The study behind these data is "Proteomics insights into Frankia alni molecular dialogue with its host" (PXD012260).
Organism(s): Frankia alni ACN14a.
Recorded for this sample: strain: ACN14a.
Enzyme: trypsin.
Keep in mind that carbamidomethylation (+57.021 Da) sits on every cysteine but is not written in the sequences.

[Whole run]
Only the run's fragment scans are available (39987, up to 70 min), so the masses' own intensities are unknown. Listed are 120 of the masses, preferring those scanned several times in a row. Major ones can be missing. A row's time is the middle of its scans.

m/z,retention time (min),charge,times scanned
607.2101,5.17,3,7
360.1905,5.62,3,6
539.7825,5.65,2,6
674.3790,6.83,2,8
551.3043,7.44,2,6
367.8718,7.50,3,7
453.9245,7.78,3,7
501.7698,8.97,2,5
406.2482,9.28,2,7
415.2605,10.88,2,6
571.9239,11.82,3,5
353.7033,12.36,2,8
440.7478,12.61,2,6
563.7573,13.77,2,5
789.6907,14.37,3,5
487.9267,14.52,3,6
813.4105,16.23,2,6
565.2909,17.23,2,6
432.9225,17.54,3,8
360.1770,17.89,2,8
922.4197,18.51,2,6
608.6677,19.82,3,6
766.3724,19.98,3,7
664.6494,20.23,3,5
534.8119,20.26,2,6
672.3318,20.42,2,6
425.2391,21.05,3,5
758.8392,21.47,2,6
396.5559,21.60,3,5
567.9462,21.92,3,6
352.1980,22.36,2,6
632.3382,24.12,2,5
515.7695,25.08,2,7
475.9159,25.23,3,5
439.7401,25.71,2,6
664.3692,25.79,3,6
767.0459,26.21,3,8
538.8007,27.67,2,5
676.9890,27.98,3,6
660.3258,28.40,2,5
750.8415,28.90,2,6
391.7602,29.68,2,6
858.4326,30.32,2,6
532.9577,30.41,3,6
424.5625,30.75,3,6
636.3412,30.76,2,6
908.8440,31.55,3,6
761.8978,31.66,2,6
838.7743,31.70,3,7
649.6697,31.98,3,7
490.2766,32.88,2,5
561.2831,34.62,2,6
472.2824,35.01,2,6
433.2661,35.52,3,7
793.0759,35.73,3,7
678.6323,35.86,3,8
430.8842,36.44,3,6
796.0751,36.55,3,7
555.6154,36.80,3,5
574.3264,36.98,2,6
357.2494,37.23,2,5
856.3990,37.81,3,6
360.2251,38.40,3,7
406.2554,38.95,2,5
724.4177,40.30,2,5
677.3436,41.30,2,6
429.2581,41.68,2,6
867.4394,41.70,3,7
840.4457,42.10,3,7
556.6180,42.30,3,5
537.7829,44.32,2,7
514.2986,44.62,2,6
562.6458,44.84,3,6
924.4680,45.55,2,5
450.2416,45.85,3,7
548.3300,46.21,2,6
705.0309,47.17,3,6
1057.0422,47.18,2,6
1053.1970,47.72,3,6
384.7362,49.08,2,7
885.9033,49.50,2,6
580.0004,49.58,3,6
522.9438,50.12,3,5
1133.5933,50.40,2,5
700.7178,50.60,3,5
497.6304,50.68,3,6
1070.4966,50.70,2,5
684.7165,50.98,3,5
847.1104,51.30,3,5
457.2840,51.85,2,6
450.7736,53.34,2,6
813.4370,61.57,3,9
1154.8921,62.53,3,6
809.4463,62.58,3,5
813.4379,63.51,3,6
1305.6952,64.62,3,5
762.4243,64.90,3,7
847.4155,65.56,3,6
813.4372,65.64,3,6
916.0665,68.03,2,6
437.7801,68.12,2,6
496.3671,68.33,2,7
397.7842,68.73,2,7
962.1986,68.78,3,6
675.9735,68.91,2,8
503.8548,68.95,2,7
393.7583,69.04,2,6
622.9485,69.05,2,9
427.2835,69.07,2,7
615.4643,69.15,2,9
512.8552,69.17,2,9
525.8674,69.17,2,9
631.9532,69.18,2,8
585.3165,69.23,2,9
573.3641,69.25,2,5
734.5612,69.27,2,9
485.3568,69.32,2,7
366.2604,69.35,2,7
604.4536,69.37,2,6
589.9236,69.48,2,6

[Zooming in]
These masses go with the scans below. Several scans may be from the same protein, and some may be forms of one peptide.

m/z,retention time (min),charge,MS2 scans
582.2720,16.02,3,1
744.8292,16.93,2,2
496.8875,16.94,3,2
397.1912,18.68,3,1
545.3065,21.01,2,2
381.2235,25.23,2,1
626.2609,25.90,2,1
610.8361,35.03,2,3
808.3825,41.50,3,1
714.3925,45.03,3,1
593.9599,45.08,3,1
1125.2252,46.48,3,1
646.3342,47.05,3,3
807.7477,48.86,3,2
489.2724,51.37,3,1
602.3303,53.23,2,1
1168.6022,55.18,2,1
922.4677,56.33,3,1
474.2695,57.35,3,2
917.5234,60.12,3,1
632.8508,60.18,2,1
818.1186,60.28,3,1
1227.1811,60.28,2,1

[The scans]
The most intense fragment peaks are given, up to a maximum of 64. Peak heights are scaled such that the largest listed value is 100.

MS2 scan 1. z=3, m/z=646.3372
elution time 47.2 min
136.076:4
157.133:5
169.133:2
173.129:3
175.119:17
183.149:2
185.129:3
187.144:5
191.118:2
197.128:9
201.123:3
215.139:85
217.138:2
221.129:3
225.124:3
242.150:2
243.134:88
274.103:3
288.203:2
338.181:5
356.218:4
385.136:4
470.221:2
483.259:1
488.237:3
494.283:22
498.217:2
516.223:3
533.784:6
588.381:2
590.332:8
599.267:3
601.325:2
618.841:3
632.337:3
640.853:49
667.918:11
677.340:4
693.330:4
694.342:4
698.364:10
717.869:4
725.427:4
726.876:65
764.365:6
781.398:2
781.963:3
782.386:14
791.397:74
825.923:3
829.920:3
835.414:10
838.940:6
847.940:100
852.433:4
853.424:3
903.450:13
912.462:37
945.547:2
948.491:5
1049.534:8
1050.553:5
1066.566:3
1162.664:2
What each peak is:
| m/z | ion |
|---|---|
| 136.076 | imm Y |
| 157.133 | internal LA-CO |
| 175.119 | y1 |
| 185.129 | internal LA |
| 215.139 | a2 |
| 225.124 | b2-H2O |
| 243.134 | b2 |
| 274.103 | internal GDT |
| 338.181 | y2 |
| 356.218 | b3 |
| 483.259 | y8++ |
| 494.283 | y3 |
| 533.784 | y9++ |
| 590.332 | y10++ |
| 632.337 | y11-NH3++ |
| 640.853 | y11++ |
| 693.330 | y5-NH3 |
| 698.364 | y12++ |
| 717.869 | y13-H2O++ |
| 726.876 | y13++ |
| 764.365 | y6-NH3 |
| 781.398 | y6 |
| 782.386 | y14-H2O++ |
| 791.397 | y14++ |
| 835.414 | y7-NH3 |
| 838.940 | y15-H2O++ |
| 847.940 | y15++ |
| 852.433 | y7 |
| 853.424 | b8-H2O |
| 903.450 | y16-H2O++ |
| 912.462 | y16++ |
| 948.491 | y8-NH3 |
| 1049.534 | y9-NH3 |
| 1066.566 | y9 |
Suggested sequence: IEIEGDTLTLAATDRYR [99%]
Source protein: Beta sliding clamp (dnaN, Q0RUQ2)

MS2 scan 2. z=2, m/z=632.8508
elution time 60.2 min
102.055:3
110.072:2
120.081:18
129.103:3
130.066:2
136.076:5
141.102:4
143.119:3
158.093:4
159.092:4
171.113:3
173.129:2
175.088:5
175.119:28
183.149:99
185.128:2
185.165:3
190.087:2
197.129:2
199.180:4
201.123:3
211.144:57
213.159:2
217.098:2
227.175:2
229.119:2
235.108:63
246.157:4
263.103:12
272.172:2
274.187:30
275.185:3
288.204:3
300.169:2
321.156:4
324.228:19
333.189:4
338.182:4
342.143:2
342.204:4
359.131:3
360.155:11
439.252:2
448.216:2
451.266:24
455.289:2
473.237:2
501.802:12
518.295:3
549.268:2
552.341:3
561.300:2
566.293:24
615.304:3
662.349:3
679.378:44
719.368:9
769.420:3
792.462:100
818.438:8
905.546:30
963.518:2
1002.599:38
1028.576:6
What each peak is:
| m/z | ion |
|---|---|
| 120.081 | imm F |
| 136.076 | imm Y |
| 158.093 | y1-NH3 |
| 175.119 | y1 |
| 183.149 | internal PI-CO |
| 199.180 | internal IL-CO |
| 201.123 | internal ID-CO |
| 211.144 | internal PI |
| 227.175 | internal IL |
| 229.119 | internal ID |
| 235.108 | a2 |
| 263.103 | b2 |
| 321.156 | y2-NH3 |
| 324.228 | internal PIL |
| 338.182 | y2 |
| 342.143 | b3-H2O |
| 342.204 | internal LID |
| 360.155 | b3 |
| 451.266 | y3 |
| 455.289 | internal ILID |
| 473.237 | b4 |
| 501.802 | y8++ |
| 549.268 | y4-NH3 |
| 552.341 | internal PILID |
| 566.293 | y4 |
| 662.349 | y5-NH3 |
| 679.378 | y5 |
| 792.462 | y6 |
| 905.546 | y7 |
| 1002.599 | y8 |
Suggested sequence: DFPILIDLYR [99%]
Source protein: NAD/mycothiol-dependent formaldehyde dehydrogenase (MD-FALDH) (FRAAL2245, Q0RNJ4)

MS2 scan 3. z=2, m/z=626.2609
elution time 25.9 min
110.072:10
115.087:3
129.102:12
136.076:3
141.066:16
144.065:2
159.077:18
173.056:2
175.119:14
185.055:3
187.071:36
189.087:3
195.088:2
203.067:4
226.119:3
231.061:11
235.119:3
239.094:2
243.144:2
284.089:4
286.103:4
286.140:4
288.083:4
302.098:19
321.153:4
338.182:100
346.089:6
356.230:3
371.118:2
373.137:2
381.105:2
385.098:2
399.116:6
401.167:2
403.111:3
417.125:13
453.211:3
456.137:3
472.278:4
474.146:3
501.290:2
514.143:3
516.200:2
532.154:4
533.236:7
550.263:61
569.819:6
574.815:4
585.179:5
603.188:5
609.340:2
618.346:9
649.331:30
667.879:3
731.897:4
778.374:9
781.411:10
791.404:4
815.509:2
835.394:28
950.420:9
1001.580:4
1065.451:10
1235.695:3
What each peak is:
| m/z | ion |
|---|---|
| 136.076 | imm Y |
| 159.077 | a2 |
| 173.056 | internal DG |
| 175.119 | y1 |
| 187.071 | b2 |
| 203.067 | internal DD-CO |
| 231.061 | internal DD |
| 284.089 | b3-H2O |
| 286.140 | internal GEV |
| 288.083 | internal DDG |
| 302.098 | b3 |
| 321.153 | y2-NH3 |
| 338.182 | y2 |
| 346.089 | internal DDD |
| 399.116 | b4-H2O |
| 401.167 | internal DGEV |
| 403.111 | internal DDDG |
| 417.125 | b4 |
| 453.211 | y3 |
| 456.137 | b5-H2O |
| 474.146 | b5 |
| 550.263 | y4 |
| 585.179 | b6-H2O |
| 603.188 | b6 |
| 649.331 | y5 |
| 778.374 | y6 |
| 835.394 | y7 |
| 950.420 | y8 |
| 1065.451 | y9 |
Suggested sequence: ADDDGEVPDYR [99%]
Source protein: Beta sliding clamp (dnaN, Q0RUQ2)

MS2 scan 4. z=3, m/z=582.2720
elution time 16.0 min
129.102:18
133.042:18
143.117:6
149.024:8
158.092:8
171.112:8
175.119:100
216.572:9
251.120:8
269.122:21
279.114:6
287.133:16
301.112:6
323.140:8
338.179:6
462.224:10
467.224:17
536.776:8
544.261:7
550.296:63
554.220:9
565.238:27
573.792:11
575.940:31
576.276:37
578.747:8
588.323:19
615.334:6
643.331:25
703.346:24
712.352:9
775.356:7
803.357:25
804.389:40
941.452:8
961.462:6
What each peak is:
| m/z | ion |
|---|---|
| 133.042 | imm C(cam) |
| 158.092 | y1-NH3 |
| 175.119 | y1 |
| 338.179 | y2 |
| 462.224 | y7-H2O++ |
| 467.224 | internal HTDL |
| 544.261 | b5 |
| 575.940 | p-H2O+++ |
| 576.276 | p-H2O+++ 13C |
| 578.747 | b10++ |
| 588.323 | y4 |
| 615.334 | a6 |
| 643.331 | b6 |
| 703.346 | y5 |
| 803.357 | b7 |
| 804.389 | y6 |
| 941.452 | y7 |
Suggested sequence: VRACGVCHTDLHYR isolated at M+1 [90%]
Source protein: NAD/mycothiol-dependent formaldehyde dehydrogenase (MD-FALDH) (FRAAL2245, Q0RNJ4)

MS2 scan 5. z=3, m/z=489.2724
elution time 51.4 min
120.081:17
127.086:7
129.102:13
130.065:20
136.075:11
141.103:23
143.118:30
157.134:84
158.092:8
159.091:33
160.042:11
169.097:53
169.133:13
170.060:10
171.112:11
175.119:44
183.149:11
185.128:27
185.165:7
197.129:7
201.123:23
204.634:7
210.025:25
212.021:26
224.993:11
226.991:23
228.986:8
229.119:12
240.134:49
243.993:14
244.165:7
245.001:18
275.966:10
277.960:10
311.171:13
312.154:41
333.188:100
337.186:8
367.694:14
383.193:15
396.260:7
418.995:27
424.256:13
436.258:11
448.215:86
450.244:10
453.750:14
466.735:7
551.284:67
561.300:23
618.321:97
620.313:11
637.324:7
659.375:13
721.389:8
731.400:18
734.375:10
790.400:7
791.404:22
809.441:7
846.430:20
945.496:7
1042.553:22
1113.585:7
What each peak is:
| m/z | ion |
|---|---|
| 157.134 | a2 |
| 158.092 | y1-NH3 |
| 175.119 | y1 |
| 185.128 | b2 |
| 240.134 | internal PAA |
| 312.154 | internal PVD |
| 333.188 | y3 |
| 337.186 | internal PAAP |
| 383.193 | internal APVD |
| 396.260 | a5 |
| 424.256 | b5 |
| 436.258 | internal PAAPV |
| 448.215 | y4 |
| 551.284 | internal PAAPVD |
| 561.300 | y5 |
| 618.321 | y6 |
| 731.400 | y7 |
| 846.430 | y8 |
| 945.496 | y9 |
| 1042.553 | y10 |
| 1113.585 | y11 |
Suggested sequence: ALPAAPVDLGIDGTR [99%]
Source protein: Beta sliding clamp (dnaN, Q0RUQ2)

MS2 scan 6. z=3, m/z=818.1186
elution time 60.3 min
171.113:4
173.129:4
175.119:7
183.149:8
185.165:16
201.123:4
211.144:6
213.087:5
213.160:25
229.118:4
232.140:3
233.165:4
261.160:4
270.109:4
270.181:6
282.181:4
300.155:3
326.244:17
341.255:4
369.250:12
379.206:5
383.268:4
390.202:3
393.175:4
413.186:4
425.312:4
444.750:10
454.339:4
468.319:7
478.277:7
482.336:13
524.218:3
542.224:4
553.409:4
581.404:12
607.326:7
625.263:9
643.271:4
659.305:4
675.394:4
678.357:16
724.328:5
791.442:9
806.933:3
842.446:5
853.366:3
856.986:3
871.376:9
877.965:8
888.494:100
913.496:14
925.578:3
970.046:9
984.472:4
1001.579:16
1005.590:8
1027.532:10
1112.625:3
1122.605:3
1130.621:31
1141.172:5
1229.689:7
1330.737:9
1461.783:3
What each peak is:
| m/z | ion |
|---|---|
| 173.129 | internal TV-CO |
| 175.119 | y1 |
| 183.149 | internal LP-CO |
| 185.165 | a2 |
| 201.123 | internal TV |
| 211.144 | internal LP |
| 213.087 | internal PD |
| 213.160 | b2 |
| 229.118 | internal VE |
| 232.140 | y2 |
| 270.181 | internal LVG |
| 282.181 | internal PLA |
| 300.155 | internal AEV |
| 326.244 | b3 |
| 369.250 | internal VLVG |
| 379.206 | y3 |
| 425.312 | b4 |
| 444.750 | y8++ |
| 454.339 | a5 |
| 478.277 | y4 |
| 482.336 | b5 |
| 542.224 | internal PDPTM |
| 553.409 | a6 |
| 581.404 | b6 |
| 607.326 | y5 |
| 659.305 | internal PTMTVE |
| 678.357 | y6 |
| 791.442 | y7 |
| 888.494 | y8 |
| 1001.579 | y9 |
| 1130.621 | y10 |
| 1229.689 | y11 |
| 1330.737 | y12 |
| 1461.783 | y13 |
Suggested sequence: LVLVGVPDPTMTVELPLAEVFGR [99%]
Source protein: NAD/mycothiol-dependent formaldehyde dehydrogenase (MD-FALDH) (FRAAL2245, Q0RNJ4)

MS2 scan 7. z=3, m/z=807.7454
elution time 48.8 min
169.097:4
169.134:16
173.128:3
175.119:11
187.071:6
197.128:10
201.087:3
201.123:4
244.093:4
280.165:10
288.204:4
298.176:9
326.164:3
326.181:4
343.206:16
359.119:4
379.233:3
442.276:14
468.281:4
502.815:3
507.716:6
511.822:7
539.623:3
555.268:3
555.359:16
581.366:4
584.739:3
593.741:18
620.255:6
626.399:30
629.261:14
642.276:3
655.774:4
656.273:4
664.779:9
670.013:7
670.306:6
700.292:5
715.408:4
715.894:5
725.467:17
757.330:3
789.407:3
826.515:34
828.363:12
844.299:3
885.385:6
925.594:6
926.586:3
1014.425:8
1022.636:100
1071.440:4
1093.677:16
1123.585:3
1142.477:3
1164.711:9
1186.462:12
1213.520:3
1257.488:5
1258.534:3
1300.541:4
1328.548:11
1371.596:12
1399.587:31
What each peak is:
| m/z | ion |
|---|---|
| 169.097 | internal AP |
| 169.134 | internal PV-CO |
| 173.128 | internal VT-CO |
| 175.119 | y1 |
| 187.071 | internal GE |
| 197.128 | internal PV |
| 201.123 | internal VT |
| 244.093 | internal GEG |
| 280.165 | internal PVT-H2O |
| 298.176 | internal PVT |
| 326.164 | b2-NH3 |
| 326.181 | y3-NH3 |
| 343.206 | y3 |
| 359.119 | internal GEGD |
| 442.276 | y4 |
| 468.281 | internal PVTVA |
| 502.815 | y10-H2O++ |
| 507.716 | b9++ |
| 511.822 | y10++ |
| 555.268 | b4 |
| 555.359 | y5 |
| 581.366 | internal PVTVAL |
| 584.739 | b11-H2O++ |
| 593.741 | b11++ |
| 620.255 | b12-H2O++ |
| 626.399 | y6 |
| 629.261 | b12++ |
| 655.774 | b13-H2O++ |
| 656.273 | b13-NH3++ |
| 664.779 | b13++ |
| 700.292 | b14++ |
| 725.467 | y7 |
| 757.330 | b6 |
| 826.515 | y8 |
| 828.363 | b7 |
| 885.385 | b8 |
| 1014.425 | b9 |
| 1022.636 | y10 |
| 1071.440 | b10 |
| 1093.677 | y11 |
| 1164.711 | y12 |
| 1328.548 | b13 |
| 1371.596 | a14 |
| 1399.587 | b14 |
Suggested sequence: WRPDDSAGEGDAAAPVTVALVPAR [99%]
Source protein: Beta sliding clamp (dnaN, Q0RUQ2)

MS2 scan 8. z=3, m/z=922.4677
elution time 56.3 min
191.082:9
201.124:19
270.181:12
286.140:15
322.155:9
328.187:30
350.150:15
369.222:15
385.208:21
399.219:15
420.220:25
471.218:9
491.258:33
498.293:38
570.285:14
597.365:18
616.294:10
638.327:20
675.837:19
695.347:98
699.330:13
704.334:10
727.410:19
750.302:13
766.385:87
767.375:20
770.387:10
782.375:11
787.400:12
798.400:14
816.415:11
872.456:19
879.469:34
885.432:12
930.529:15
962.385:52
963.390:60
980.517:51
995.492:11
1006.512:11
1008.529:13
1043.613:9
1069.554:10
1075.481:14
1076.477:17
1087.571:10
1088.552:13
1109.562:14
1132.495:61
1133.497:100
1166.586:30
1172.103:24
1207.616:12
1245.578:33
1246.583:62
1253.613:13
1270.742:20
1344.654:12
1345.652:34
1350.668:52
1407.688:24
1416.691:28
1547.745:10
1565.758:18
What each peak is:
| m/z | ion |
|---|---|
| 201.124 | b2 |
| 286.140 | internal GVE |
| 328.187 | internal VEV |
| 385.208 | internal GVEV |
| 420.220 | y4 |
| 471.218 | b6-H2O |
| 491.258 | y5 |
| 570.285 | b7-H2O |
| 638.327 | y6 |
| 675.837 | y14++ |
| 695.347 | y7 |
| 699.330 | b8-H2O |
| 766.385 | y8 |
| 798.400 | b9-H2O |
| 816.415 | b9 |
| 879.469 | y9 |
| 885.432 | b10-H2O |
| 980.517 | y10 |
| 1069.554 | b12-H2O |
| 1087.571 | b12 |
| 1109.562 | y11 |
| 1166.586 | y12 |
| 1253.613 | y13 |
| 1350.668 | y14 |
| 1407.688 | y15 |
| 1547.745 | y17-H2O |
| 1565.758 | y17 |
Suggested sequence: SLSGSGVEVSIALGTGPSGETLAGFAGSTR [99%]
Source protein: Beta sliding clamp (dnaN, Q0RUQ2)

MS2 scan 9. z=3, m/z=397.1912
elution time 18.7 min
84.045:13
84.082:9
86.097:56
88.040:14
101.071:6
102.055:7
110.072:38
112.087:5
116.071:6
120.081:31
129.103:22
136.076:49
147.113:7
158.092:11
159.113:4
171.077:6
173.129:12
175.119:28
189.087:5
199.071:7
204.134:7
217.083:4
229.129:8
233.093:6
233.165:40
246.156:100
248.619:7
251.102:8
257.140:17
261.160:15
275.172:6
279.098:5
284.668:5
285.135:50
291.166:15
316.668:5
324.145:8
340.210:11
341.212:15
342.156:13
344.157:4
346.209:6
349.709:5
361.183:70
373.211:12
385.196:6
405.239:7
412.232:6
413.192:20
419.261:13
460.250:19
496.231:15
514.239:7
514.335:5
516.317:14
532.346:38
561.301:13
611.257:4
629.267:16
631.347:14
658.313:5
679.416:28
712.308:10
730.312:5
What each peak is:
| m/z | ion |
|---|---|
| 88.040 | imm D |
| 110.072 | imm H |
| 112.087 | imm R-NH3 |
| 120.081 | imm F |
| 158.092 | y1-NH3 |
| 175.119 | y1 |
| 189.087 | internal TD-CO |
| 199.071 | internal TD-H2O |
| 217.083 | internal TD |
| 229.129 | y2-NH3 |
| 246.156 | y2 |
| 248.619 | b5-H2O++ |
| 257.140 | a2 |
| 285.135 | b2 |
| 324.145 | b3-H2O |
| 342.156 | b3 |
| 344.157 | y3-NH3 |
| 361.183 | y3 |
| 385.196 | a4 |
| 413.192 | b4 |
| 460.250 | y4 |
| 496.231 | b5-H2O |
| 514.239 | b5 |
| 561.301 | y5 |
| 611.257 | b6-H2O |
| 629.267 | b6 |
| 658.313 | y6-H2O |
| 712.308 | b7-H2O |
| 730.312 | b7 |
Suggested sequence: HFGATDTVDAR [99%]
Source protein: NAD/mycothiol-dependent formaldehyde dehydrogenase (MD-FALDH) (FRAAL2245, Q0RNJ4)

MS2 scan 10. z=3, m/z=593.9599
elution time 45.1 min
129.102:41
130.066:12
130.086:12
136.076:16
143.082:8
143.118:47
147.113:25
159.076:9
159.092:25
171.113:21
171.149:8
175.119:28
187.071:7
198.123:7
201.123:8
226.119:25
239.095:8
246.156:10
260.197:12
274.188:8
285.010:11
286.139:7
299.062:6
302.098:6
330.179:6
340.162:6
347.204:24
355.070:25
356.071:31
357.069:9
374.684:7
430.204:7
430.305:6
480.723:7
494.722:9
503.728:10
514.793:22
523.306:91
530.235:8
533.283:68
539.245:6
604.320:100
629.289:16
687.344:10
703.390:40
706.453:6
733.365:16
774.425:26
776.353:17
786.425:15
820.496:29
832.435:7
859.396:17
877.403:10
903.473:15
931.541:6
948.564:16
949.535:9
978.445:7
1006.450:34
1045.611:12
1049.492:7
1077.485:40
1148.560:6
What each peak is:
| m/z | ion |
|---|---|
| 143.118 | internal AV-CO |
| 159.092 | imm W |
| 171.113 | internal AV |
| 175.119 | y1 |
| 201.123 | a2 |
| 246.156 | y2 |
| 330.179 | y3-NH3 |
| 347.204 | y3 |
| 430.204 | b7-H2O++ |
| 494.722 | b8-H2O++ |
| 503.728 | b8++ |
| 533.283 | y4 |
| 539.245 | b9++ |
| 604.320 | y5 |
| 629.289 | b5 |
| 703.390 | y6 |
| 774.425 | y7 |
| 776.353 | b6 |
| 859.396 | b7-H2O |
| 877.403 | b7 |
| 903.473 | y8 |
| 1006.450 | b8 |
| 1049.492 | a9 |
| 1077.485 | b9 |
Suggested sequence: VERDEFTEAVAWTAR [99%]
Source protein: Beta sliding clamp (dnaN, Q0RUQ2)

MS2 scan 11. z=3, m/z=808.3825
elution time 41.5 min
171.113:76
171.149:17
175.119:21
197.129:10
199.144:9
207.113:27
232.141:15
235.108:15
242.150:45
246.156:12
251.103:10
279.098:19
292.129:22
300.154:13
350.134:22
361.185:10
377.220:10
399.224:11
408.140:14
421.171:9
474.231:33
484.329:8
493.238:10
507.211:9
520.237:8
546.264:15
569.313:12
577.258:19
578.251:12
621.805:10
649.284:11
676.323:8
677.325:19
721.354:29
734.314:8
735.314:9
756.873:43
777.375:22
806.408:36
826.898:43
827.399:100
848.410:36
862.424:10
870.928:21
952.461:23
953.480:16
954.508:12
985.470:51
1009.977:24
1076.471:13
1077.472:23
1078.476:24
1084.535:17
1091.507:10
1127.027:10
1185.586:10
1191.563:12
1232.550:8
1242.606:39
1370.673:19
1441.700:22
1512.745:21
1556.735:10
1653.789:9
What each peak is:
| m/z | ion |
|---|---|
| 171.113 | b2 |
| 175.119 | y1 |
| 207.113 | internal AY-CO |
| 232.141 | y2 |
| 235.108 | internal AY |
| 242.150 | b3 |
| 251.103 | internal YD-CO |
| 279.098 | internal YD |
| 300.154 | internal EVA |
| 350.134 | internal AYD |
| 361.185 | y3 |
| 408.140 | internal DYE |
| 421.171 | internal AAYD |
| 493.238 | y9++ |
| 507.211 | internal DYEV |
| 520.237 | b5 |
| 577.258 | y5 |
| 621.805 | y12++ |
| 676.323 | y6 |
| 677.325 | y13-NH3++ |
| 721.354 | y14++ |
| 756.873 | y15++ |
| 777.375 | y7 |
| 806.408 | y16++ |
| 848.410 | y8 |
| 862.424 | y17-NH3++ |
| 870.928 | y17++ |
| 952.461 | y18++ |
| 985.470 | y9 |
| 1009.977 | y19++ |
| 1084.535 | y10 |
| 1091.507 | y20++ |
| 1127.027 | y21++ |
| 1185.586 | y11 |
| 1242.606 | y12 |
| 1370.673 | y13 |
| 1441.700 | y14 |
| 1512.745 | y15 |
Suggested sequence: VAAYDYEVAAQGTVHATVSEEGR [90%]
Source protein: Beta sliding clamp (dnaN, Q0RUQ2)

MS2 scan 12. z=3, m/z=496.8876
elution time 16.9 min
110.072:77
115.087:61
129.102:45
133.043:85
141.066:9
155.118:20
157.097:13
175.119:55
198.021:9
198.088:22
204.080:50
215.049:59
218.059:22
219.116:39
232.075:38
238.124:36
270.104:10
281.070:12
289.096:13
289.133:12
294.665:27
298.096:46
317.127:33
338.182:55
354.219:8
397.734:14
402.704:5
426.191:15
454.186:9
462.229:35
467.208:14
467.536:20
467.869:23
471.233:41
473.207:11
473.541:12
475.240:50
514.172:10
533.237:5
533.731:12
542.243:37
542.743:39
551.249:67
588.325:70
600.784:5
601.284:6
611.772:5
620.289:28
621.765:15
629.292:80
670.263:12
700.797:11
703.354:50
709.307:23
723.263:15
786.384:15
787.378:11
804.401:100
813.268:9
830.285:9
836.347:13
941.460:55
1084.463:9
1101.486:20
What each peak is:
| m/z | ion |
|---|---|
| 110.072 | imm H |
| 129.102 | internal GV-CO |
| 133.043 | imm C(cam) |
| 157.097 | internal GV |
| 175.119 | y1 |
| 204.080 | a2 |
| 218.059 | internal CG |
| 232.075 | b2 |
| 238.124 | y3++ |
| 270.104 | internal CH-CO |
| 289.096 | b3 |
| 294.665 | y4++ |
| 298.096 | internal CH |
| 317.127 | internal CGV |
| 338.182 | y2 |
| 402.704 | y6++ |
| 454.186 | internal GVCH |
| 462.229 | y7-H2O++ |
| 471.233 | y7++ |
| 473.207 | y11+++ |
| 473.541 | y11+++ 13C |
| 475.240 | y3 |
| 514.172 | internal CHTD |
| 542.243 | y8-H2O++ |
| 542.743 | y8-H2O++ 13C |
| 551.249 | y8++ |
| 588.325 | y4 |
| 600.784 | y9++ |
| 601.284 | y9++ 13C |
| 620.289 | y10-H2O++ |
| 629.292 | y10++ |
| 700.797 | y11-NH3++ |
| 703.354 | y5 |
| 709.307 | y11++ |
| 786.384 | y6-H2O |
| 787.378 | y6-NH3 |
| 804.401 | y6 |
| 941.460 | y7 |
| 1084.463 | y8-NH3 |
| 1101.486 | y8 |
Suggested sequence: ACGVCHTDLHYR [99%]
Source protein: NAD/mycothiol-dependent formaldehyde dehydrogenase (MD-FALDH) (FRAAL2245, Q0RNJ4)

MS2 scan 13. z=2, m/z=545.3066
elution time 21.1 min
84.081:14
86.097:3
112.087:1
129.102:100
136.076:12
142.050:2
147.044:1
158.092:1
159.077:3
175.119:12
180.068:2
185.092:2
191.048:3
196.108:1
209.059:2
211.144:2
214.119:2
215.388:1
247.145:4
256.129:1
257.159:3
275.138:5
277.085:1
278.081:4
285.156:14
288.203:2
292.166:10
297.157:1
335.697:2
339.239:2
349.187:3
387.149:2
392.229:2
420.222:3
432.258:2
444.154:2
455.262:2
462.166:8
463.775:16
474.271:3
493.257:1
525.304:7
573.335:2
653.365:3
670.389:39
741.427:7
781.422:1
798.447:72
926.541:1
What each peak is:
| m/z | ion |
|---|---|
| 84.081 | imm K-NH3 |
| 86.097 | imm L/I |
| 112.087 | imm R-NH3 |
| 136.076 | imm Y |
| 158.092 | y1-NH3 |
| 175.119 | y1 |
| 257.159 | internal KGA |
| 275.138 | b2-NH3 |
| 292.166 | b2 |
| 335.697 | y6++ |
| 349.187 | b3 |
| 392.229 | a4 |
| 420.222 | b4 |
| 455.262 | y9-NH3++ |
| 463.775 | y9++ |
| 474.271 | y4 |
| 573.335 | y5 |
| 653.365 | y6-NH3 |
| 670.389 | y6 |
| 741.427 | y7 |
| 781.422 | y8-NH3 |
| 798.447 | y8 |
| 926.541 | y9 |
Suggested sequence: YKGAPVGLER [99%]
Source protein: NAD/mycothiol-dependent formaldehyde dehydrogenase (MD-FALDH) (FRAAL2245, Q0RNJ4)

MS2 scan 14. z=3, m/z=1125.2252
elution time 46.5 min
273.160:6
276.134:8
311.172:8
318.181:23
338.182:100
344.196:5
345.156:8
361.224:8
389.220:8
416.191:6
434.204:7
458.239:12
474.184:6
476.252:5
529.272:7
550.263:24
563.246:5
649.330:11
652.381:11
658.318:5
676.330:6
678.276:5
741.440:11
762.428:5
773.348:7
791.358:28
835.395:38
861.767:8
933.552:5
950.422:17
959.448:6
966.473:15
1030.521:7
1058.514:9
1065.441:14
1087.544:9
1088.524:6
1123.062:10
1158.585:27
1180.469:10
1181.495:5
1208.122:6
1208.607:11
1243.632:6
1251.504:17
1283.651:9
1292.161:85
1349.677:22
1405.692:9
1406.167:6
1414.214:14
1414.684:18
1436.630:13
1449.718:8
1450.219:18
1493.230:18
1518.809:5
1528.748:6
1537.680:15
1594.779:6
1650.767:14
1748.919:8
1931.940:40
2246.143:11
Compared with scan 3, this peptide measures about 2122.15 Da heavier. Recurring here: that scan's y2, y4, y5, y7, y8 and y9.
What each peak is:
| m/z | ion |
|---|---|
| 276.134 | internal GFA |
| 318.181 | b3 |
| 338.182 | y2 |
| 361.224 | a4 |
| 389.220 | b4 |
| 458.239 | b5-H2O |
| 476.252 | b5 |
| 529.272 | b6-H2O |
| 550.263 | y4 |
| 649.330 | y5 |
| 658.318 | b7-H2O |
| 676.330 | b7 |
| 773.348 | b8-H2O |
| 791.358 | b8 |
| 835.395 | y7 |
| 950.422 | y8 |
| 959.448 | b10 |
| 966.473 | y18++ |
| 1030.521 | y19++ |
| 1058.514 | b11 |
| 1065.441 | y9 |
| 1087.544 | y20++ |
| 1123.062 | y21++ |
| 1158.585 | y22++ |
| 1180.469 | y10 |
| 1208.122 | y23++ |
| 1243.632 | y24++ |
| 1251.504 | y11 |
| 1283.651 | y25-NH3++ |
| 1292.161 | y25++ |
| 1349.677 | y26++ |
| 1405.692 | y27-NH3++ |
| 1436.630 | y13 |
| 1449.718 | y28++ |
| 1450.219 | y28++ 13C |
| 1493.230 | y29++ |
| 1528.748 | y30++ |
| 1537.680 | y14 |
| 1650.767 | y15 |
| 1931.940 | y18 |
Suggested sequence: IGFASAEDPAVAANKPAILTGKADDDGEVPDYR [99%]
Source protein: Beta sliding clamp (dnaN, Q0RUQ2)

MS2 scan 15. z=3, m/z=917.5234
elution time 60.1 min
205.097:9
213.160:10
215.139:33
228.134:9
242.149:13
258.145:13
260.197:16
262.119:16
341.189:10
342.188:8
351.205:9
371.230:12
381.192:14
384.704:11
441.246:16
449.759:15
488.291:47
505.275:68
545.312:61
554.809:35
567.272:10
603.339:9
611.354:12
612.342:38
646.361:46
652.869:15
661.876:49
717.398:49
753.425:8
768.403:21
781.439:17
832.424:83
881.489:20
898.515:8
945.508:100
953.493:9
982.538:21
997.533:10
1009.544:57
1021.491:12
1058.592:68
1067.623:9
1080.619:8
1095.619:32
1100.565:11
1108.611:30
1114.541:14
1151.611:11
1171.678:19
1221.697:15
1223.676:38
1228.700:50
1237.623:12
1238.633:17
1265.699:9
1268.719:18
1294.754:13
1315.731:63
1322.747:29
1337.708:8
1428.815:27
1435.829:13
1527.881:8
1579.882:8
What each peak is:
| m/z | ion |
|---|---|
| 213.160 | internal VL |
| 215.139 | b2 |
| 228.134 | internal QV |
| 242.149 | internal QL |
| 258.145 | internal LSG |
| 260.197 | y2 |
| 342.188 | internal PML |
| 371.230 | internal LSGL |
| 488.291 | y4 |
| 545.312 | y5 |
| 603.339 | b11-H2O++ |
| 612.342 | b11++ |
| 646.361 | y6 |
| 652.869 | b12-H2O++ |
| 661.876 | b12++ |
| 717.398 | y7 |
| 753.425 | b7 |
| 781.439 | b15-H2O++ |
| 832.424 | y8 |
| 945.508 | y9 |
| 982.538 | b9 |
| 1058.592 | y10 |
| 1067.623 | a10 |
| 1095.619 | b10 |
| 1171.678 | y11 |
| 1223.676 | b11 |
| 1228.700 | y12 |
| 1268.719 | y24++ |
| 1294.754 | a12 |
| 1315.731 | y13 |
| 1322.747 | b12 |
| 1428.815 | y14 |
| 1435.829 | b13 |
| 1527.881 | y15 |
| 1579.882 | b15 |
Suggested sequence: TLPSRPTTQLQVLSGLLLDATGPMLK [98%]
Source protein: Beta sliding clamp (dnaN, Q0RUQ2)

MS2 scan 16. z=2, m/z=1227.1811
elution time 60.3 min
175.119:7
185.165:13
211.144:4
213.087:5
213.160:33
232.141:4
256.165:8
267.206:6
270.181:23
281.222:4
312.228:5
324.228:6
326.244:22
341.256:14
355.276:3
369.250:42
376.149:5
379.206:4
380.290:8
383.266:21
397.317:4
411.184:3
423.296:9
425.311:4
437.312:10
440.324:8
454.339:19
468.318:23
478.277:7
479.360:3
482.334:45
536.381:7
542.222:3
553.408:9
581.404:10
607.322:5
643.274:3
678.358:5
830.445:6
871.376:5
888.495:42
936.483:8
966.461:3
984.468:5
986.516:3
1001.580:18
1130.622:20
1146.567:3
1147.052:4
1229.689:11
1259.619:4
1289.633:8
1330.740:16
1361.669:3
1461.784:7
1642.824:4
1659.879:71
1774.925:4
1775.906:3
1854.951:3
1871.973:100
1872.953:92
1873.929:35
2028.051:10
What each peak is:
| m/z | ion |
|---|---|
| 175.119 | y1 |
| 185.165 | a2 |
| 211.144 | internal LP |
| 213.087 | internal PD |
| 213.160 | b2 |
| 232.141 | y2 |
| 256.165 | internal VGV |
| 270.181 | internal LVG |
| 312.228 | internal VLV |
| 324.228 | internal LPL |
| 326.244 | b3 |
| 369.250 | internal VLVG |
| 379.206 | y3 |
| 397.317 | a4 |
| 425.311 | b4 |
| 454.339 | a5 |
| 478.277 | y4 |
| 482.334 | b5 |
| 553.408 | a6 |
| 581.404 | b6 |
| 607.322 | y5 |
| 643.274 | internal PDPTMT |
| 678.358 | y6 |
| 830.445 | y15++ |
| 888.495 | y8 |
| 936.483 | y17++ |
| 1001.580 | y9 |
| 1130.622 | y10 |
| 1229.689 | y11 |
| 1330.740 | y12 |
| 1461.784 | y13 |
| 1659.879 | y15 |
| 1871.973 | y17 |
| 2028.051 | y19 |
Suggested sequence: LVLVGVPDPTMTVELPLAEVFGR isolated at M+1 [99%]
Source protein: NAD/mycothiol-dependent formaldehyde dehydrogenase (MD-FALDH) (FRAAL2245, Q0RNJ4)

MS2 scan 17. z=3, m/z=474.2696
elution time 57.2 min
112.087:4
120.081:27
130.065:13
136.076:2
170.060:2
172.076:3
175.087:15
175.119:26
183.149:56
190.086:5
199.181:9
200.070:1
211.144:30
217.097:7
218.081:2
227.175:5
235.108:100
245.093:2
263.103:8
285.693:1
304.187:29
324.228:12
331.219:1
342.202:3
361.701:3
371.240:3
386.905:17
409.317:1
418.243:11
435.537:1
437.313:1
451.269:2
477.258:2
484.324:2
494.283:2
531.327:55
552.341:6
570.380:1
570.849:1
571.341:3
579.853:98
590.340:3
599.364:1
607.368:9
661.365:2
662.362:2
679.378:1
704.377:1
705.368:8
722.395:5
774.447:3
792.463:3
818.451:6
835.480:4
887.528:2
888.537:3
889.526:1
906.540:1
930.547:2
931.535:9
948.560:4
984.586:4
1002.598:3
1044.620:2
Against scan 2, the neutral mass is about 156.10 Da heavier. The peaks in common include scan 2's b2 and y1. Shifted by that mass: scan 2's y2 to 494.283 (y3 here), y3 to 607.368 (y4 here), y4 to 722.395 (y5 here), y5 to 835.480 (y6 here), y6 to 948.560 (y7 here).
What each peak is:
| m/z | ion |
|---|---|
| 112.087 | imm R-NH3 |
| 120.081 | imm F |
| 136.076 | imm Y |
| 175.119 | y1 |
| 183.149 | internal PI-CO |
| 199.181 | internal IL-CO |
| 211.144 | internal PI |
| 227.175 | internal IL |
| 235.108 | a2 |
| 245.093 | b2-H2O |
| 263.103 | b2 |
| 304.187 | y4++ |
| 324.228 | internal PIL |
| 331.219 | y2 |
| 342.202 | internal LID |
| 361.701 | y5++ |
| 386.905 | y9+++ |
| 418.243 | y6++ |
| 437.313 | internal PILI |
| 477.258 | y3-NH3 |
| 494.283 | y3 |
| 531.327 | y8++ |
| 552.341 | internal PILID |
| 570.849 | y9-H2O++ |
| 571.341 | y9-NH3++ |
| 579.853 | y9++ |
| 590.340 | y4-NH3 |
| 607.368 | y4 |
| 704.377 | y5-H2O |
| 705.368 | y5-NH3 |
| 722.395 | y5 |
| 818.451 | y6-NH3 |
| 835.480 | y6 |
| 930.547 | y7-H2O |
| 931.535 | y7-NH3 |
| 948.560 | y7 |
| 1044.620 | y8-NH3 |
Suggested sequence: DFPILIDLYRR [99%]
Source protein: NAD/mycothiol-dependent formaldehyde dehydrogenase (MD-FALDH) (FRAAL2245, Q0RNJ4)

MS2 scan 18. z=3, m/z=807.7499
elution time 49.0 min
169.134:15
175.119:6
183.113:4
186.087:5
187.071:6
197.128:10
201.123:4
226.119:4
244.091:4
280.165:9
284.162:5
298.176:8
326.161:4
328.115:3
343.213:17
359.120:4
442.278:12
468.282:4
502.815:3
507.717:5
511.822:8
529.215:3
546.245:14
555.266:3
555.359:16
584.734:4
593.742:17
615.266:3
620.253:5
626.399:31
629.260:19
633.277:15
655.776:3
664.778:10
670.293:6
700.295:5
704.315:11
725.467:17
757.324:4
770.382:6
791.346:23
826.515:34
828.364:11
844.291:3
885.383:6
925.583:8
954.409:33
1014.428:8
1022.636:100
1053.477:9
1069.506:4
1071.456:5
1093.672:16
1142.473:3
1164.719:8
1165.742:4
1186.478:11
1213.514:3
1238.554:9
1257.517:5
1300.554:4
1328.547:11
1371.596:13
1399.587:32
The same precursor as scan 7 and at about the same time. Recurring here: scan 7's y5, y6, y7, y8, y10, y10++, y11 and y12.
What each peak is:
| m/z | ion |
|---|---|
| 169.134 | internal PV-CO |
| 175.119 | y1 |
| 183.113 | internal VT-H2O |
| 187.071 | internal GE |
| 197.128 | internal PV |
| 201.123 | internal VT |
| 244.091 | internal GEG |
| 280.165 | internal PVT-H2O |
| 298.176 | internal PVT |
| 326.161 | b2-NH3 |
| 328.115 | internal PDD |
| 343.213 | y3 |
| 359.120 | internal GEGD |
| 442.278 | y4 |
| 468.282 | internal PVTVA |
| 502.815 | y10-H2O++ |
| 507.717 | b9++ |
| 511.822 | y10++ |
| 555.266 | b4 |
| 555.359 | y5 |
| 584.734 | b11-H2O++ |
| 593.742 | b11++ |
| 620.253 | b12-H2O++ |
| 626.399 | y6 |
| 629.260 | b12++ |
| 655.776 | b13-H2O++ |
| 664.778 | b13++ |
| 670.293 | b5 |
| 700.295 | b14++ |
| 725.467 | y7 |
| 757.324 | b6 |
| 826.515 | y8 |
| 828.364 | b7 |
| 885.383 | b8 |
| 925.583 | y9 |
| 1014.428 | b9 |
| 1022.636 | y10 |
| 1071.456 | b10 |
| 1093.672 | y11 |
| 1164.719 | y12 |
| 1186.478 | b11 |
| 1257.517 | b12 |
| 1300.554 | a13 |
| 1328.547 | b13 |
| 1371.596 | a14 |
| 1399.587 | b14 |
Suggested sequence: WRPDDSAGEGDAAAPVTVALVPAR [90%]
Source protein: Beta sliding clamp (dnaN, Q0RUQ2)

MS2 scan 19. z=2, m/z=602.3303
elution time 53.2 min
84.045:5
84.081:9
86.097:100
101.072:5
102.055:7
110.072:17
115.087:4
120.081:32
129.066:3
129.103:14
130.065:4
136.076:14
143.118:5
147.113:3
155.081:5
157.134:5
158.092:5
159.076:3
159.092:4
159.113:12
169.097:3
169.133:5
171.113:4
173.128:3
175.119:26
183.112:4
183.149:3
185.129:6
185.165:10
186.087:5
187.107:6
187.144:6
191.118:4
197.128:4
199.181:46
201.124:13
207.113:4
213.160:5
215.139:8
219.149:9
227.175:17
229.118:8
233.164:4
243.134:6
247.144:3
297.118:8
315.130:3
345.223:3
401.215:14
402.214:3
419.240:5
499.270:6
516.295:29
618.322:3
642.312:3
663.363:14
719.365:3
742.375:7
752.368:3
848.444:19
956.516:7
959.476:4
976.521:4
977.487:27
What each peak is:
| m/z | ion |
|---|---|
| 84.045 | imm E-H2O |
| 86.097 | imm L/I |
| 101.072 | imm Q |
| 102.055 | imm E |
| 120.081 | imm F |
| 158.092 | y1-NH3 |
| 175.119 | y1 |
| 186.087 | internal GQ |
| 199.181 | a2 |
| 215.139 | internal LE-CO |
| 227.175 | b2 |
| 243.134 | internal LE |
| 297.118 | internal EGQ-H2O |
| 315.130 | internal EGQ |
| 402.214 | y3-NH3 |
| 419.240 | y3 |
| 499.270 | y4-NH3 |
| 516.295 | y4 |
| 663.363 | y5 |
| 848.444 | y7 |
| 959.476 | y8-H2O |
| 977.487 | y8 |
Suggested sequence: LLEGQFPPFR [99%]
Source protein: Beta sliding clamp (dnaN, Q0RUQ2)

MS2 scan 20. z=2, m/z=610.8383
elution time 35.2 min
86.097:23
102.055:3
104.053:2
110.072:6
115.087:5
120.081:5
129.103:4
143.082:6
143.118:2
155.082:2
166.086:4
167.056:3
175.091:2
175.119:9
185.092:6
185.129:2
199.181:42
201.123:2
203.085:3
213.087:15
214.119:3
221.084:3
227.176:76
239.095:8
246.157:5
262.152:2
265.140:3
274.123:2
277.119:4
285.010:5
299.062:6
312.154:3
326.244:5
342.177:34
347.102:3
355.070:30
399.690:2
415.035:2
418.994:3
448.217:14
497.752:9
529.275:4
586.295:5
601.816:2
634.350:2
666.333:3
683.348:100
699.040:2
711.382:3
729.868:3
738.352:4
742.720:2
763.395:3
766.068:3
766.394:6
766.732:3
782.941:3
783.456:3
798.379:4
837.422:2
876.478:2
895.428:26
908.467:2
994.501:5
What each peak is:
| m/z | ion |
|---|---|
| 86.097 | imm L/I |
| 102.055 | imm E |
| 155.082 | internal PG |
| 175.119 | y1 |
| 185.092 | internal PD-CO |
| 199.181 | a2 |
| 213.087 | internal PD |
| 227.176 | b2 |
| 246.157 | y2 |
| 312.154 | internal VPD |
| 326.244 | b3 |
| 342.177 | y7++ |
| 399.690 | y8++ |
| 448.217 | y9++ |
| 497.752 | y10++ |
| 529.275 | y5 |
| 586.295 | y6 |
| 683.348 | y7 |
| 798.379 | y8 |
| 895.428 | y9 |
| 994.501 | y10 |
Suggested sequence: IIVPDPGPGEAR [99%]
Source protein: NAD/mycothiol-dependent formaldehyde dehydrogenase (MD-FALDH) (FRAAL2245, Q0RNJ4)

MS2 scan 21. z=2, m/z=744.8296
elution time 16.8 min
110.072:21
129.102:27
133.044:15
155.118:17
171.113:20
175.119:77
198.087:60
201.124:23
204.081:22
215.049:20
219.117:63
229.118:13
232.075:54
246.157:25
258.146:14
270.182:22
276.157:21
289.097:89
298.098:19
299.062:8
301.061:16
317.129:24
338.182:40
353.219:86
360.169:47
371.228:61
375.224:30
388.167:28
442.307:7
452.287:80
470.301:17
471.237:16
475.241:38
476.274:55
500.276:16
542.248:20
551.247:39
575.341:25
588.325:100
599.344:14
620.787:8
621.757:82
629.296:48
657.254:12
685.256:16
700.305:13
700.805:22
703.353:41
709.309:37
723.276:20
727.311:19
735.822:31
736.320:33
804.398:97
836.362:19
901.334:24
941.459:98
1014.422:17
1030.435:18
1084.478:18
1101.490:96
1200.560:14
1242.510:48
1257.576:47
Same neutral mass as scan 12, in a different charge state and at about the same time. Recurring here: scan 12's y5, y6, y7, y7++, y8, y8++, y10++ and y11++.
What each peak is:
| m/z | ion |
|---|---|
| 110.072 | imm H |
| 133.044 | imm C(cam) |
| 175.119 | y1 |
| 201.124 | internal DL-CO |
| 204.081 | a2 |
| 229.118 | internal DL |
| 232.075 | b2 |
| 289.097 | b3 |
| 298.098 | internal CH |
| 317.129 | internal CGV |
| 338.182 | y2 |
| 360.169 | a4 |
| 388.167 | b4 |
| 471.237 | y7++ |
| 475.241 | y3 |
| 542.248 | y8-H2O++ |
| 551.247 | y8++ |
| 588.325 | y4 |
| 620.787 | y10-NH3++ |
| 629.296 | y10++ |
| 685.256 | b6 |
| 700.305 | y11-H2O++ |
| 700.805 | y11-NH3++ |
| 703.353 | y5 |
| 709.309 | y11++ |
| 735.822 | p-H2O++ |
| 736.320 | p-NH3++ |
| 804.398 | y6 |
| 901.334 | b8 |
| 941.459 | y7 |
| 1014.422 | b9 |
| 1101.490 | y8 |
| 1200.560 | y9 |
| 1257.576 | y10 |
Suggested sequence: ACGVCHTDLHYR [99%]
Source protein: NAD/mycothiol-dependent formaldehyde dehydrogenase (MD-FALDH) (FRAAL2245, Q0RNJ4)

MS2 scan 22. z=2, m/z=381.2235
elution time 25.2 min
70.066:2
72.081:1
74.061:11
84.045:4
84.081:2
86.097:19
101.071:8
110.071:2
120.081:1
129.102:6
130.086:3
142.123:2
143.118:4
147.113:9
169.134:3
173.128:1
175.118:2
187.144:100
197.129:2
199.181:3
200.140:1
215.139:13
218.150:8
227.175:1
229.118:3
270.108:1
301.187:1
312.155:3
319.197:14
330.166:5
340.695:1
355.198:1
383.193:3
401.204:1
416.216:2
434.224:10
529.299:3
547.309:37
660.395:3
What each peak is:
| m/z | ion |
|---|---|
| 74.061 | a1 |
| 84.081 | imm K-NH3 |
| 86.097 | imm L/I |
| 129.102 | y1-H2O |
| 130.086 | y1-NH3 |
| 147.113 | y1 |
| 187.144 | a2 |
| 197.129 | b2-H2O |
| 199.181 | internal LL-CO |
| 200.140 | y2-H2O |
| 215.139 | b2 |
| 218.150 | y2 |
| 227.175 | internal LL |
| 229.118 | internal LD |
| 301.187 | y3-H2O |
| 312.155 | internal LDT-H2O |
| 319.197 | y3 |
| 330.166 | internal LDT |
| 401.204 | internal LDTA |
| 416.216 | y4-H2O |
| 434.224 | y4 |
| 529.299 | y5-H2O |
| 547.309 | y5 |
| 660.395 | y6 |
Suggested sequence: TLLDTAK [99%]
Source protein: Beta sliding clamp (dnaN, Q0RUQ2)

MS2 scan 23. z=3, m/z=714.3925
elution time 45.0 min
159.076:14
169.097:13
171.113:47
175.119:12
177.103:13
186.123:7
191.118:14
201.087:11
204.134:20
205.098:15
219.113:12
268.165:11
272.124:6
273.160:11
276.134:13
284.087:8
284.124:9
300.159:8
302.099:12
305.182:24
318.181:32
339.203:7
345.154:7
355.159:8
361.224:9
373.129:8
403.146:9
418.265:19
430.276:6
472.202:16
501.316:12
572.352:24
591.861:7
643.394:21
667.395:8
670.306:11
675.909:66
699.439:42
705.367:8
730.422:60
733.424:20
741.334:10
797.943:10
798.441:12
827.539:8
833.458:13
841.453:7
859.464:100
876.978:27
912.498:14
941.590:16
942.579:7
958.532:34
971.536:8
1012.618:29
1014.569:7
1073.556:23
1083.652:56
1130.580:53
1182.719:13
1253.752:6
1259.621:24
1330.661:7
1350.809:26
Against scan 14, the neutral mass is about 1232.50 Da lighter. Shared peaks include scan 14's b3. Shifted by that mass, divided by the ion's charge: that scan's y13 to 204.134 (y2 here), y14 to 305.182 (y3 here), y15 to 418.265 (y4 here), y18 to 699.439 (y7 here), y23++ to 591.861 (y12++ here).
What each peak is:
| m/z | ion |
|---|---|
| 159.076 | internal AS |
| 169.097 | internal PA |
| 171.113 | b2 |
| 177.103 | internal GF-CO |
| 186.123 | y2-H2O |
| 191.118 | internal FA-CO |
| 201.087 | internal AE |
| 204.134 | y2 |
| 205.098 | internal GF |
| 219.113 | internal FA |
| 268.165 | internal PAV |
| 276.134 | internal GFA |
| 284.124 | internal DPA |
| 305.182 | y3 |
| 318.181 | b3 |
| 339.203 | internal PAVA |
| 403.146 | internal SAED |
| 418.265 | y4 |
| 591.861 | y12++ |
| 667.395 | y14-NH3++ |
| 675.909 | y14++ |
| 699.439 | y7 |
| 733.424 | y15++ |
| 797.943 | y16++ |
| 798.441 | y16++ 13C |
| 827.539 | y8 |
| 833.458 | y17++ |
| 876.978 | y18++ |
| 912.498 | y19++ |
| 1012.618 | y10 |
| 1083.652 | y11 |
| 1182.719 | y12 |
| 1253.752 | y13 |
| 1350.809 | y14 |
Suggested sequence: IGFASAEDPAVAANKPAILTGK [99%]
Source protein: Beta sliding clamp (dnaN, Q0RUQ2)

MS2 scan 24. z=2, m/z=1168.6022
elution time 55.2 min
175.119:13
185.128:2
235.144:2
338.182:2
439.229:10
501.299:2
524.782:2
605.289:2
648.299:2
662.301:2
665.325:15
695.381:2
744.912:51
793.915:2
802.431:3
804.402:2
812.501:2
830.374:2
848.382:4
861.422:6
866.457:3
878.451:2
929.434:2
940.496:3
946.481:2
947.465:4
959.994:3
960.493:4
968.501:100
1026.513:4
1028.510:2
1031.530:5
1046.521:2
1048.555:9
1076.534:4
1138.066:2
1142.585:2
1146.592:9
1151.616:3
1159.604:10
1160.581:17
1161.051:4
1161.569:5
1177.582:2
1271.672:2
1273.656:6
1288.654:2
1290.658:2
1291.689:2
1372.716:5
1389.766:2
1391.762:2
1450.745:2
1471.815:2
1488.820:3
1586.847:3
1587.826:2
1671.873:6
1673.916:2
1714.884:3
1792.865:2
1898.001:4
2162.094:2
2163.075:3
What each peak is:
| m/z | ion |
|---|---|
| 175.119 | y1 |
| 185.128 | b2 |
| 338.182 | y2 |
| 439.229 | y3 |
| 605.289 | b6 |
| 648.299 | y5-NH3 |
| 665.325 | y5 |
| 695.381 | y12++ |
| 744.912 | y13++ |
| 793.915 | y14-NH3++ |
| 802.431 | y14++ |
| 804.402 | y6-NH3 |
| 830.374 | b9-H2O |
| 848.382 | b9 |
| 861.422 | y7-NH3 |
| 866.457 | y16++ |
| 878.451 | y7 |
| 929.434 | b10-H2O |
| 940.496 | b19-H2O++ |
| 947.465 | b10 |
| 959.994 | y18-NH3++ |
| 960.493 | y8-NH3 |
| 968.501 | y18++ |
| 1028.510 | b11-H2O |
| 1031.530 | y9-NH3 |
| 1046.521 | b11 |
| 1048.555 | y9 |
| 1076.534 | y20++ |
| 1159.604 | b12 |
| 1160.581 | y10-NH3 |
| 1177.582 | y10 |
| 1273.656 | y11-NH3 |
| 1288.654 | b13 |
| 1290.658 | y11 |
| 1372.716 | y12-NH3 |
| 1389.766 | y12 |
| 1471.815 | y13-NH3 |
| 1488.820 | y13 |
| 1586.847 | y14-NH3 |
| 1671.873 | b17 |
| 1714.884 | y16-NH3 |
| 1898.001 | b19 |
| 2162.094 | b21 |
Suggested sequence: ALTDGFGADVVIEAVGRPETYR [99%]
Source protein: NAD/mycothiol-dependent formaldehyde dehydrogenase (MD-FALDH) (FRAAL2245, Q0RNJ4)

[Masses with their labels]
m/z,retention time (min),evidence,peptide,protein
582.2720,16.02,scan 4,VRACGVCHTDLHYR isolated at M+1,NAD/mycothiol-dependent formaldehyde dehydrogenase (MD-FALDH) (Q0RNJ4)
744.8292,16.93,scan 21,ACGVCHTDLHYR,NAD/mycothiol-dependent formaldehyde dehydrogenase (MD-FALDH) (Q0RNJ4)
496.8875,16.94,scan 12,ACGVCHTDLHYR,NAD/mycothiol-dependent formaldehyde dehydrogenase (MD-FALDH) (Q0RNJ4)
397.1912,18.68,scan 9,HFGATDTVDAR,NAD/mycothiol-dependent formaldehyde dehydrogenase (MD-FALDH) (Q0RNJ4)
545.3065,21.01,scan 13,YKGAPVGLER,NAD/mycothiol-dependent formaldehyde dehydrogenase (MD-FALDH) (Q0RNJ4)
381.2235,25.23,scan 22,TLLDTAK,dnaN
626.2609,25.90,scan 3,ADDDGEVPDYR,dnaN
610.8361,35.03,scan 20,IIVPDPGPGEAR,NAD/mycothiol-dependent formaldehyde dehydrogenase (MD-FALDH) (Q0RNJ4)
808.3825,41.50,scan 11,VAAYDYEVAAQGTVHATVSEEGR,dnaN
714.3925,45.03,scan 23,IGFASAEDPAVAANKPAILTGK,dnaN
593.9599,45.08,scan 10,VERDEFTEAVAWTAR,dnaN
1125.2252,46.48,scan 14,IGFASAEDPAVAANKPAILTGKADDDGEVPDYR,dnaN
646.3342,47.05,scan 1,IEIEGDTLTLAATDRYR,dnaN
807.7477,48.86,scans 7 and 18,WRPDDSAGEGDAAAPVTVALVPAR,dnaN
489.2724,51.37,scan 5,ALPAAPVDLGIDGTR,dnaN
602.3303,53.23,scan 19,LLEGQFPPFR,dnaN
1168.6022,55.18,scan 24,ALTDGFGADVVIEAVGRPETYR,NAD/mycothiol-dependent formaldehyde dehydrogenase (MD-FALDH) (Q0RNJ4)
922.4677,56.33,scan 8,SLSGSGVEVSIALGTGPSGETLAGFAGSTR,dnaN
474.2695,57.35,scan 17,DFPILIDLYRR,NAD/mycothiol-dependent formaldehyde dehydrogenase (MD-FALDH) (Q0RNJ4)
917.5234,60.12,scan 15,TLPSRPTTQLQVLSGLLLDATGPMLK,dnaN
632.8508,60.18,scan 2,DFPILIDLYR,NAD/mycothiol-dependent formaldehyde dehydrogenase (MD-FALDH) (Q0RNJ4)
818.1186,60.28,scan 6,LVLVGVPDPTMTVELPLAEVFGR,NAD/mycothiol-dependent formaldehyde dehydrogenase (MD-FALDH) (Q0RNJ4)
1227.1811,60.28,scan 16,LVLVGVPDPTMTVELPLAEVFGR isolated at M+1,NAD/mycothiol-dependent formaldehyde dehydrogenase (MD-FALDH) (Q0RNJ4)

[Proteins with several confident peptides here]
- Scans 1, 3, 5, 7, 8, 10, 11, 14, 15, 18, 19, 22 and 23: 12 peptides of Beta sliding clamp (dnaN, Q0RUQ2). These scans cover residues 26-89, 103-117, 180-196, 204-264, 270-279 and 371-403 of its 413 residues.
- Scans 2, 4, 6, 9, 12, 13, 16, 17, 20, 21 and 24: 9 peptides of NAD/mycothiol-dependent formaldehyde dehydrogenase (MD-FALDH) (FRAAL2245, Q0RNJ4). These scans cover residues 4-25, 28-41, 214-224, 234-255, 267-289 and 306-316 of its 353 residues.